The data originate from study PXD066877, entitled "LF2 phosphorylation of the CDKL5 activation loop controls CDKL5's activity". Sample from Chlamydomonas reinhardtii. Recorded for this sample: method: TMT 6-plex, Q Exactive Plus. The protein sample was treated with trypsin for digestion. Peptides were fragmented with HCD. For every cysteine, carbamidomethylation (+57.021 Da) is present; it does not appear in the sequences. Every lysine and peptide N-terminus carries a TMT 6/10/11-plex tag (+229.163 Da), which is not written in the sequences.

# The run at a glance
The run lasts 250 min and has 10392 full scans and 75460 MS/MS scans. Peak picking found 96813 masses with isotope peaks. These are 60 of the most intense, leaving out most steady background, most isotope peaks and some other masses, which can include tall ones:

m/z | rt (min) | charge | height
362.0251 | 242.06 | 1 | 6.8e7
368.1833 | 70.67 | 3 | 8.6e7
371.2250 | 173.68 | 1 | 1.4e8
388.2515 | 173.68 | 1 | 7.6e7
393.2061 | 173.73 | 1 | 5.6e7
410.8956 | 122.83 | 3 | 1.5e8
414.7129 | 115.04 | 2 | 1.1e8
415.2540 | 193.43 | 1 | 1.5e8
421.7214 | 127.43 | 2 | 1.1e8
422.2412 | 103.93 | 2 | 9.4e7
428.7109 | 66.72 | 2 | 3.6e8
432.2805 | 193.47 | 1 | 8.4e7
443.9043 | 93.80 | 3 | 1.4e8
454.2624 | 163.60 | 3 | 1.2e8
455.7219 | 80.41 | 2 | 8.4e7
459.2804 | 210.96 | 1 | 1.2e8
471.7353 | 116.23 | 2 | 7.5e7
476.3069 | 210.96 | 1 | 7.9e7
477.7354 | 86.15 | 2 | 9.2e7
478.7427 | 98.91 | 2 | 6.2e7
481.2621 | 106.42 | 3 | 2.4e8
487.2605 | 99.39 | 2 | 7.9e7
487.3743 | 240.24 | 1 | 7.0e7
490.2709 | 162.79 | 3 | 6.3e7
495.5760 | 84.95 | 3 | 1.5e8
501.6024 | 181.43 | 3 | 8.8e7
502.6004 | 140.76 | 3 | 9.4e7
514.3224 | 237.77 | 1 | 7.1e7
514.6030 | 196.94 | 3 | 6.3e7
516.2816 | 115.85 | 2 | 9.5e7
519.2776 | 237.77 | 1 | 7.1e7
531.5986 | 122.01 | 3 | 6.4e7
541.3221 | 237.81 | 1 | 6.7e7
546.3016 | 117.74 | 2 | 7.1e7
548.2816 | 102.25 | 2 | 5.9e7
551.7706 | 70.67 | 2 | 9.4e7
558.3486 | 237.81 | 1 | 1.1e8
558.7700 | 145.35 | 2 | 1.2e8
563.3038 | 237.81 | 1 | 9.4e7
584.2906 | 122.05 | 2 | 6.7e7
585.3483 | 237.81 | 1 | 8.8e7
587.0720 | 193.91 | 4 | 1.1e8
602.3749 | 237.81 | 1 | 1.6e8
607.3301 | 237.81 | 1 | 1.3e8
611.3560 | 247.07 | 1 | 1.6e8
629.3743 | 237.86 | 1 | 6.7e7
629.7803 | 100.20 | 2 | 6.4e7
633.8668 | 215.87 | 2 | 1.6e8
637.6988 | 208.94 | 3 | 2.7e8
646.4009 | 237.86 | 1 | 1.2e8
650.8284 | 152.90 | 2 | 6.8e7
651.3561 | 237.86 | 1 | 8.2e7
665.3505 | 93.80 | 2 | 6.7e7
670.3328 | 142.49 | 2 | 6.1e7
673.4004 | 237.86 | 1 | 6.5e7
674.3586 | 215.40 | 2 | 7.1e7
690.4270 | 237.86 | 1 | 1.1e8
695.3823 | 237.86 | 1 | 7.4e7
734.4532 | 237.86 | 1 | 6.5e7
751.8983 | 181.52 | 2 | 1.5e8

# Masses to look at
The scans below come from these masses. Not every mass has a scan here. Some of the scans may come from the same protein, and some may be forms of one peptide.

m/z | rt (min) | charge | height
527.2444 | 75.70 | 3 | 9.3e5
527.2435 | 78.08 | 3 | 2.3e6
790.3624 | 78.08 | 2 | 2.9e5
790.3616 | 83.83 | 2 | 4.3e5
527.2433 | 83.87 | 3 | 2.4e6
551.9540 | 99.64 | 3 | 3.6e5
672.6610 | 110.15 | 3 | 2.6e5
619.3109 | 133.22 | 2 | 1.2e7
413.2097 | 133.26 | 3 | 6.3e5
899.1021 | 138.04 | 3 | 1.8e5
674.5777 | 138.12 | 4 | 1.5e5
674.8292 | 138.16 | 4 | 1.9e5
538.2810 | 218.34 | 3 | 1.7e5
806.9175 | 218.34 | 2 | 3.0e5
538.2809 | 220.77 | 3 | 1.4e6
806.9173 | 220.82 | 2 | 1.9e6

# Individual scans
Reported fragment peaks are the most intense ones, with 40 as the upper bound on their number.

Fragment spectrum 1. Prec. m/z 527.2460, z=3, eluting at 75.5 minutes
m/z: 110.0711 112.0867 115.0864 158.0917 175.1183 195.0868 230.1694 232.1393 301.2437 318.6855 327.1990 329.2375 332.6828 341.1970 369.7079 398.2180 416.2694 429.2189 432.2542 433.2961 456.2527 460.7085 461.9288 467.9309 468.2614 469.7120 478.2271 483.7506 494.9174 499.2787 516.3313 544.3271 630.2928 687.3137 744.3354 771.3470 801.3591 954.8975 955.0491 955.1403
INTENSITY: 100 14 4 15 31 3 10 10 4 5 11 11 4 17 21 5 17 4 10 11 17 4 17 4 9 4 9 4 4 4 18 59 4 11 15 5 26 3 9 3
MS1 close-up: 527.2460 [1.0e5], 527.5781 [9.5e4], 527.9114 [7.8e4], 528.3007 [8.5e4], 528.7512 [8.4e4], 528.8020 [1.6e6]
Fragment ions: y1 175.12, y2 232.14, b1 329.24, b2 416.27, b3 544.33, b4²⁺ 341.20, b5²⁺ 369.71, b6²⁺ 398.22, b9²⁺ 483.75, y1-NH3 158.09, y5-H3PO4 429.22, y8-H3PO4 630.29, y9-H3PO4 687.31, y10-H3PO4 744.34, y11-H3PO4 801.36, y12-H3PO4²⁺ 469.71, b4-NH3²⁺ 332.68, a1 301.24, a3 516.33, int(HG) 195.09, imm H 110.07, imm R-NH3 112.09, intact tag 230.17
Candidate: VSQHGGGGGSAGS(ph)GR
ID confidence: moderate
Alternatives: VSQHGGGGGS(ph)AGSGR - very low
From: Uncharacterized protein (CHLRE_15g636600v5, A0A2K3CWI5)

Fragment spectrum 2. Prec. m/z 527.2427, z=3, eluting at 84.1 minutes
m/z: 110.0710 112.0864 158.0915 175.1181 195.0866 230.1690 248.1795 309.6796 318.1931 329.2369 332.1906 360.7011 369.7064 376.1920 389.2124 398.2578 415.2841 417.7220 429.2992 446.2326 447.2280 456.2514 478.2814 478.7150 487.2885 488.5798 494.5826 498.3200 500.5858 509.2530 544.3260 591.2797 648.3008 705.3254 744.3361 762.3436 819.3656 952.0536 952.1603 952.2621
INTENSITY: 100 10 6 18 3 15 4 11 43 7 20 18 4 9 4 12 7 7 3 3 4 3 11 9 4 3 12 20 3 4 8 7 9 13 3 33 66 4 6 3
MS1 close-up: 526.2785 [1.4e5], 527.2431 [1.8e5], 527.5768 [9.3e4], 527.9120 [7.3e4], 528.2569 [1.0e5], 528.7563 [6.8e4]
Fragment ions: y1 175.12, y4 376.19, y5 447.23, y7 591.28, y8 648.30, y9 705.33, y10 762.34, y11 819.37, y12²⁺ 478.72, b1 329.24, y1-NH3 158.09, b2-H3PO4 398.26, b4-H3PO4²⁺ 332.19, b5-H3PO4²⁺ 360.70, b6-H3PO4²⁺ 389.21, b7-H3PO4²⁺ 417.72, b8-H3PO4²⁺ 446.23, precursor-H3PO4³⁺ 494.58, int(HG) 195.09, imm H 110.07, imm R-NH3 112.09, intact tag 230.17
Candidate: VS(ph)QHGGGGGSAGSGR
ID confidence: very high
From: Uncharacterized protein (CHLRE_15g636600v5, A0A2K3CWI5)

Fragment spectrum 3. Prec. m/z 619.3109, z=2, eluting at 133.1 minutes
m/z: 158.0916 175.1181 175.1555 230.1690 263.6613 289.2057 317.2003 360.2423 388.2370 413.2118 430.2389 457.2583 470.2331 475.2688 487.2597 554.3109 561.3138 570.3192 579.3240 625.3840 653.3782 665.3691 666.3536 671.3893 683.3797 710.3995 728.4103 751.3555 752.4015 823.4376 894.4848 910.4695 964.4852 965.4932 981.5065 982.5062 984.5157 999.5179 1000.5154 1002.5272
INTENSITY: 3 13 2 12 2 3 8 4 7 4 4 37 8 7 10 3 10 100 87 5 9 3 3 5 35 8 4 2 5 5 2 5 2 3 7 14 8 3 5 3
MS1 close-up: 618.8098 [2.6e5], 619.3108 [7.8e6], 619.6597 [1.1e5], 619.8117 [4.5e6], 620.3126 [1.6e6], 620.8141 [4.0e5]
Fragment ions: y1 175.12, y4 430.24, y5 487.26, y7 683.38, b1 317.20, b2 388.24, b5 751.36, y1-NH3 158.09, y4-NH3 413.21, y5-NH3 470.23, y7-H2O 665.37, y7-NH3 666.35, y8-H3PO4 752.40, y9-H3PO4 823.44, b3-H3PO4 457.26, b4-H3PO4 554.31, b5-H3PO4 653.38, b6-H3PO4 710.40, b8-H3PO4 894.48, a1 289.21, a2 360.24, precursor-H3PO4²⁺ 570.32, intact tag 230.17
Candidate: SAS(ph)PVGPSAR
ID confidence: very high
From: Uncharacterized protein (CHLRE_15g636600v5, A0A2K3CWI5)

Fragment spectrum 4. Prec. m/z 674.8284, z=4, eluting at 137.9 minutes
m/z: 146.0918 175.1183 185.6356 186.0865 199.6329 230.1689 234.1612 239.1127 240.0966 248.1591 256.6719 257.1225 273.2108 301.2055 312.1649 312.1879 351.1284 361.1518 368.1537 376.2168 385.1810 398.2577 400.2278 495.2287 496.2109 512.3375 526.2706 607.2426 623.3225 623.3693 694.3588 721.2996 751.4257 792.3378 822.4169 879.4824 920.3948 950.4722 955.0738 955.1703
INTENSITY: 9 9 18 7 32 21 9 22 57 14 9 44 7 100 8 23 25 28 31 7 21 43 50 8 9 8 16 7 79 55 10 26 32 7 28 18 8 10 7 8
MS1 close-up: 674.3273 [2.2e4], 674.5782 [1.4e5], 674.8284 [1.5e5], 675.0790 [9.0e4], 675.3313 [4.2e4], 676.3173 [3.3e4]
Fragment ions: y1 175.12, y3 400.23, y6 721.30, y6²⁺ 361.15, y7 792.34, y9 920.39, b1 301.21, b2 398.26, b4 623.37, b5 751.43, b6 879.48, y5-H3PO4 526.27, y6-H3PO4 623.32, y6-H3PO4²⁺ 312.16, y7-H3PO4 694.36, y9-H3PO4 822.42, y10-H3PO4 950.47, a1 273.21, int(QG) 186.09, int(QQ) 257.12, int(QQQ) 385.18, intact tag 230.17
Candidate: APPQQQQQQQQQQGAAPGS(ph)PQR picked at isotope +1
ID confidence: high
From: Uncharacterized protein (CHLRE_15g636600v5, A0A2K3CWI5)

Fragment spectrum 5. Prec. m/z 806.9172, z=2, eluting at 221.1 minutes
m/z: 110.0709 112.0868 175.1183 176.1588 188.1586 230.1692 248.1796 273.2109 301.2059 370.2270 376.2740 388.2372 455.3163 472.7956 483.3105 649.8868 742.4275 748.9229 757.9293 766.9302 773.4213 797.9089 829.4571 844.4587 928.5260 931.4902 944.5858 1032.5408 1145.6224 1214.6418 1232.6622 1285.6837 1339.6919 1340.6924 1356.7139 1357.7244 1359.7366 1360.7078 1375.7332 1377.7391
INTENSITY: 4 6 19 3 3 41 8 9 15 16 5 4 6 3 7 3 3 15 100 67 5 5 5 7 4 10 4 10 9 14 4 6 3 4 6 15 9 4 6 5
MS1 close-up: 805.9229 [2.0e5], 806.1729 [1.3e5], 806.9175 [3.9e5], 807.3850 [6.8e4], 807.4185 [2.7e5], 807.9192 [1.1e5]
Fragment ions: y1 175.12, y8 773.42, y9 844.46, y10 931.49, y11 1032.54, y12 1145.62, b1 301.21, y13-H3PO4 1214.64, b2-H3PO4 370.23, b3-H3PO4 483.31, b6-H3PO4 742.43, b7-H3PO4 829.46, b8-H3PO4 928.53, a1 273.21, precursor-H3PO4²⁺ 757.93, precursor-H2O²⁺ 797.91, imm R-NH3 112.09, intact tag 230.17
Candidate: AS(ph)LTSASVQGAGVR
ID confidence: very high
From: Uncharacterized protein (CHLRE_15g636600v5, A0A2K3CWI5)

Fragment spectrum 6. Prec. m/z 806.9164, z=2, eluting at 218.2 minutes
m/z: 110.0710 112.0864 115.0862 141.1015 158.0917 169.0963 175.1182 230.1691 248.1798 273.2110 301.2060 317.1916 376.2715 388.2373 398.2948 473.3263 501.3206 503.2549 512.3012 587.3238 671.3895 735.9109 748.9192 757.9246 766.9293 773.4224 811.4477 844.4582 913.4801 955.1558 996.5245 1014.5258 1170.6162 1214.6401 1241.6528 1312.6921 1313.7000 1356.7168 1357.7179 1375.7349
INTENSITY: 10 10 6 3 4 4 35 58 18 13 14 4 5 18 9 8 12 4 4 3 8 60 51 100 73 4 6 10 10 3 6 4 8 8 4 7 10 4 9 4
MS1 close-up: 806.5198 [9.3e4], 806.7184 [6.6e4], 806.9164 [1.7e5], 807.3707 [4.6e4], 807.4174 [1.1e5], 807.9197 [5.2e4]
Same precursor as scan 5, but 3 min earlier. A modification may sit on another residue here, which would move the fragments between the two sites. The peaks in common include scan 5's b1, y1, y8 and y9.
Fragment ions: y1 175.12, y6 587.32, y8 773.42, y9 844.46, b1 301.21, b2 388.24, b3 501.32, y1-NH3 158.09, y10-H3PO4 913.48, y11-H3PO4 1014.53, y13-H3PO4 1214.64, b5-H3PO4 671.39, b12-H3PO4 1241.65, a1 273.21, a3 473.33, precursor-H3PO4²⁺ 757.92, imm R-NH3 112.09, intact tag 230.17
Candidate: ASLTS(ph)ASVQGAGVR
ID confidence: high
Alternatives: ASLT(ph)SASVQGAGVR - very low
From: Uncharacterized protein (CHLRE_15g636600v5, A0A2K3CWI5)

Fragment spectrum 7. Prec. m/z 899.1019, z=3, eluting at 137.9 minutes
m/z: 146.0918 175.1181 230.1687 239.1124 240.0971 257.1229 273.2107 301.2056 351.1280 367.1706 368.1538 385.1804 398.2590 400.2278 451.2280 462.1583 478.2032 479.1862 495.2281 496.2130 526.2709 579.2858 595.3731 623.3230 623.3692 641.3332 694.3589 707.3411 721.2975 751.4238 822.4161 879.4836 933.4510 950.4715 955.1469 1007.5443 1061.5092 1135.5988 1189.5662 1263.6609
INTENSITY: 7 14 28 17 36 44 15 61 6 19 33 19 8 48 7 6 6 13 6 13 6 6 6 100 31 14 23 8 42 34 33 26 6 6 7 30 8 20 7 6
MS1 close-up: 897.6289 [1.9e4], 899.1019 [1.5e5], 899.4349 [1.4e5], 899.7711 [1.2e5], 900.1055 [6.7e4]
Fragment ions: y1 175.12, y3 400.23, y6 721.30, b1 301.21, b2 398.26, b4 623.37, b5 751.42, b6 879.48, b7 1007.54, b8 1135.60, b9 1263.66, y5-H3PO4 526.27, y6-H3PO4 623.32, y7-H3PO4 694.36, y9-H3PO4 822.42, y10-H3PO4 950.47, a1 273.21, a4 595.37, int(QQ) 257.12, int(QQQ) 385.18, int(PPQQ) 451.23, int(PPQQQ) 579.29, int(PPQQQQ) 707.34, intact tag 230.17
Candidate: APPQQQQQQQQQQGAAPGS(ph)PQR
ID confidence: very high
From: Uncharacterized protein (CHLRE_15g636600v5, A0A2K3CWI5)

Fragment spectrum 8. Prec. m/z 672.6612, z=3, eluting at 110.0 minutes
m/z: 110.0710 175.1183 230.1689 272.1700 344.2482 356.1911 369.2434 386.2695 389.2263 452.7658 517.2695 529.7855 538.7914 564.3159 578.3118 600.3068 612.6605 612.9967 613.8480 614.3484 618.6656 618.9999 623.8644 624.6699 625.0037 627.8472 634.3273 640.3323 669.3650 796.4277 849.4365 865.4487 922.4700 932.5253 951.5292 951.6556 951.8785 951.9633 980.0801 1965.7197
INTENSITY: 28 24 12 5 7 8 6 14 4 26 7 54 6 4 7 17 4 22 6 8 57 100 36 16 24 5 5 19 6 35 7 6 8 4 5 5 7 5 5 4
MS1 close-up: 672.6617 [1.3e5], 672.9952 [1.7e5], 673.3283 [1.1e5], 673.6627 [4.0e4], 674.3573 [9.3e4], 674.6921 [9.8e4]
Fragment ions: y1 175.12, y5 517.27, b1 386.27, b7 932.53, y3-NH3 356.19, y6-CH4SO 600.31, y8-CH4SO 796.43, b6-H2O²⁺ 389.23, b9-H3PO4²⁺ 529.79, b10-H3PO4²⁺ 578.31, b11-H3PO4²⁺ 627.85, imm H 110.07, intact tag 230.17
Candidate: RPGPASHGS(ph)PVM(ox)GSPTR
ID confidence: moderate
From: Uncharacterized protein (CHLRE_15g636600v5, A0A2K3CWI5), if the peptide is right

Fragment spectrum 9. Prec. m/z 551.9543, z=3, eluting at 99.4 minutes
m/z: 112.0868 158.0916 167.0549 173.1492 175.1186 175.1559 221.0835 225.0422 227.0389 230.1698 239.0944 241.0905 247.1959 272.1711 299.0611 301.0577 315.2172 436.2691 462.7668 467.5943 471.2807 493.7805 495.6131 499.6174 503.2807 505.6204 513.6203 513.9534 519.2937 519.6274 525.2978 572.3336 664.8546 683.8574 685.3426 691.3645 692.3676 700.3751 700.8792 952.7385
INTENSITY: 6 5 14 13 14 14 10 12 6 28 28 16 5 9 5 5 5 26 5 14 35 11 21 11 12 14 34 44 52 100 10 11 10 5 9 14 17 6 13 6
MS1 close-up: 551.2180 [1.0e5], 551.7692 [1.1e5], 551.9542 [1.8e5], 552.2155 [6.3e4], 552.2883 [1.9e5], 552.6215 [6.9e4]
Fragment ions: y1 175.12, y2 272.17, y3²⁺ 315.22, y7²⁺ 436.27, y8²⁺ 493.78, y1-NH3 158.09, b4-H3PO4 685.34, precursor-H3PO4³⁺ 519.29, imm R-NH3 112.09, intact tag 230.17
Candidate: S(ph)DRDAGGGKPR
ID confidence: very high
From: Uncharacterized protein (CHLRE_15g636600v5, A0A2K3CWI5)

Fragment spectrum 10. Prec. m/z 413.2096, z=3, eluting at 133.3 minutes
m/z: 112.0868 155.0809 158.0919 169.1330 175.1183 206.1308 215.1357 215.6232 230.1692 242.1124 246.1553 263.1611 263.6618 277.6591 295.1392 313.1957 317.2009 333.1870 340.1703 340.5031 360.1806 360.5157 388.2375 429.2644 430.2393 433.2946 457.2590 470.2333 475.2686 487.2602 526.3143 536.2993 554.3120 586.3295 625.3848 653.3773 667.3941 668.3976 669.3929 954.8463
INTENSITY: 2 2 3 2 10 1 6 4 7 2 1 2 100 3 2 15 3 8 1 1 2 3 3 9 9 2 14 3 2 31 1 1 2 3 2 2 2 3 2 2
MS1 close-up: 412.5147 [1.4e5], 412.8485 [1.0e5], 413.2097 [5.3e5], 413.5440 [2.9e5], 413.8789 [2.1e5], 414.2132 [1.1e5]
The same neutral mass as scan 3, at another charge and at about the same time. The peaks in common include scan 3's b1, b2, y1, y4 and y5.
Fragment ions: y1 175.12, y2 246.16, y3 333.19, y4 430.24, y4²⁺ 215.62, y5 487.26, y6 586.33, b1 317.20, b2 388.24, y1-NH3 158.09, y5-NH3 470.23, b3-H3PO4 457.26, b4-H3PO4 554.31, b5-H3PO4 653.38, int(GPS) 242.11, imm R-NH3 112.09, intact tag 230.17
Candidate: SAS(ph)PVGPSAR
ID confidence: very high
From: Uncharacterized protein (CHLRE_15g636600v5, A0A2K3CWI5)

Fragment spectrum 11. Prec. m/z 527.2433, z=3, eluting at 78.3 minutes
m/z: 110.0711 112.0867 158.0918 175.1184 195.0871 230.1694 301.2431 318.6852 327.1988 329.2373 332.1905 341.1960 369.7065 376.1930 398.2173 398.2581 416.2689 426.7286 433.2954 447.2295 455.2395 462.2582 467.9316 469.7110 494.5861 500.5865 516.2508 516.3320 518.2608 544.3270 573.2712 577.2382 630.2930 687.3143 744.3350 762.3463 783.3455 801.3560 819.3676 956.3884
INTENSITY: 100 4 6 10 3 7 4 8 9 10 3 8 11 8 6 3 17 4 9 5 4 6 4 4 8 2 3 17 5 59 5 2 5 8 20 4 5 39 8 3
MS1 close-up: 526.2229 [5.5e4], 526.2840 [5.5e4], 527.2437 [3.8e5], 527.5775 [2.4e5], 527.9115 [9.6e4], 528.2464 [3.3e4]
The same precursor as scan 2, but 6 min earlier. A modification may sit on another residue here, which would move the fragments between the two sites. The peaks in common include that scan's b1, y1, y4 and y5.
Fragment ions: y1 175.12, y4 376.19, y5 447.23, b1 329.24, b2 416.27, b3 544.33, b4²⁺ 341.20, b5²⁺ 369.71, b6²⁺ 398.22, b7²⁺ 426.73, b8²⁺ 455.24, y1-NH3 158.09, y6-H3PO4 516.25, y7-H3PO4 573.27, y8-H3PO4 630.29, y9-H3PO4 687.31, y10-H3PO4 744.34, y11-H3PO4 801.36, y12-H3PO4²⁺ 469.71, b2-H2O 398.26, b4-H2O²⁺ 332.19, b10-H3PO4²⁺ 518.26, a1 301.24, a3 516.33, precursor-H3PO4³⁺ 494.59, int(HG) 195.09, imm H 110.07, imm R-NH3 112.09, intact tag 230.17
Candidate: VSQHGGGGGS(ph)AGSGR
ID confidence: very high
From: Uncharacterized protein (CHLRE_15g636600v5, A0A2K3CWI5)

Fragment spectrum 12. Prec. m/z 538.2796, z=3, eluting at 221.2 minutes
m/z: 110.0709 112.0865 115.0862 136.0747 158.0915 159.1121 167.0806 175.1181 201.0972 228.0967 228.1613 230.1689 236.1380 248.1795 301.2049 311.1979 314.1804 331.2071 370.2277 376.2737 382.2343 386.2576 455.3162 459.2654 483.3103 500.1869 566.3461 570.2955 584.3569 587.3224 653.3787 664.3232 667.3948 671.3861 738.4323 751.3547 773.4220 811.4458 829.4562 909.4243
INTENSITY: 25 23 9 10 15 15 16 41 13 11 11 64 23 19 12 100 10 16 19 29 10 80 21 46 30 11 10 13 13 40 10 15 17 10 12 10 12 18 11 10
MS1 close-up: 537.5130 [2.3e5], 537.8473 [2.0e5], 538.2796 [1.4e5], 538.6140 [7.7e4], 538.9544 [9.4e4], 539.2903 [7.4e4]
Same neutral mass as scan 6, in a different charge state, but 3 min later. A modification may sit on another residue here, which would move the fragments between the two sites. The peaks in common include that scan's b1, y1, y6 and y8.
Fragment ions: y1 175.12, y3 331.21, y5 459.27, y6 587.32, y8 773.42, b1 301.20, y1-NH3 158.09, y3-NH3 314.18, y6-NH3 570.30, b2-H3PO4 370.23, b3-H3PO4 483.31, b4-H3PO4 584.36, b4-H2O 664.32, b5-H3PO4 671.39, b5-H2O 751.35, b7-H3PO4 829.46, b7-H2O 909.42, imm R-NH3 112.09, intact tag 230.17
Candidate: AS(ph)LTSASVQGAGVR
ID confidence: very high
From: Uncharacterized protein (CHLRE_15g636600v5, A0A2K3CWI5)

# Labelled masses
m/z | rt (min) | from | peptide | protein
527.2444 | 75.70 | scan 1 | VSQHGGGGGSAGS(ph)GR (site uncertain) | Uncharacterized protein (A0A2K3CWI5)
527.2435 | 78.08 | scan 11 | VSQHGGGGGS(ph)AGSGR | Uncharacterized protein (A0A2K3CWI5)
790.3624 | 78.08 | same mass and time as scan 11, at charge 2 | VSQHGGGGGS(ph)AGSGR | Uncharacterized protein (A0A2K3CWI5)
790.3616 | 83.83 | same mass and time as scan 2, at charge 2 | VS(ph)QHGGGGGSAGSGR | Uncharacterized protein (A0A2K3CWI5)
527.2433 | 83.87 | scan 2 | VS(ph)QHGGGGGSAGSGR | Uncharacterized protein (A0A2K3CWI5)
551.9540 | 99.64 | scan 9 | S(ph)DRDAGGGKPR | Uncharacterized protein (A0A2K3CWI5)
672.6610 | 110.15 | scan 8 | RPGPASHGS(ph)PVM(ox)GSPTR (uncertain) | Uncharacterized protein (A0A2K3CWI5), if the peptide is right
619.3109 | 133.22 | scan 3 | SAS(ph)PVGPSAR | Uncharacterized protein (A0A2K3CWI5)
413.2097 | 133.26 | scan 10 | SAS(ph)PVGPSAR | Uncharacterized protein (A0A2K3CWI5)
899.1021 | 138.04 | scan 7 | APPQQQQQQQQQQGAAPGS(ph)PQR | Uncharacterized protein (A0A2K3CWI5)
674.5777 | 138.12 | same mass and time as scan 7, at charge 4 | APPQQQQQQQQQQGAAPGS(ph)PQR | Uncharacterized protein (A0A2K3CWI5)
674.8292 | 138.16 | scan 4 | APPQQQQQQQQQQGAAPGS(ph)PQR picked at isotope +1 | Uncharacterized protein (A0A2K3CWI5)
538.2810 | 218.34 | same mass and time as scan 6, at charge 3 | ASLTS(ph)ASVQGAGVR (site uncertain) | Uncharacterized protein (A0A2K3CWI5)
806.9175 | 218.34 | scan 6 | ASLTS(ph)ASVQGAGVR (site uncertain) | Uncharacterized protein (A0A2K3CWI5)
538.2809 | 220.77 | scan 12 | AS(ph)LTSASVQGAGVR | Uncharacterized protein (A0A2K3CWI5)
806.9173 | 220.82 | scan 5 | AS(ph)LTSASVQGAGVR | Uncharacterized protein (A0A2K3CWI5)

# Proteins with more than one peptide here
- Scans 1, 2, 3, 4, 5, 6, 7, 9, 10, 11 and 12: 5 peptides of Uncharacterized protein (CHLRE_15g636600v5, A0A2K3CWI5). These scans cover residues 559-573, 732-742 and 2566-2611 of its 2652 residues. Scan 8 may belong here too.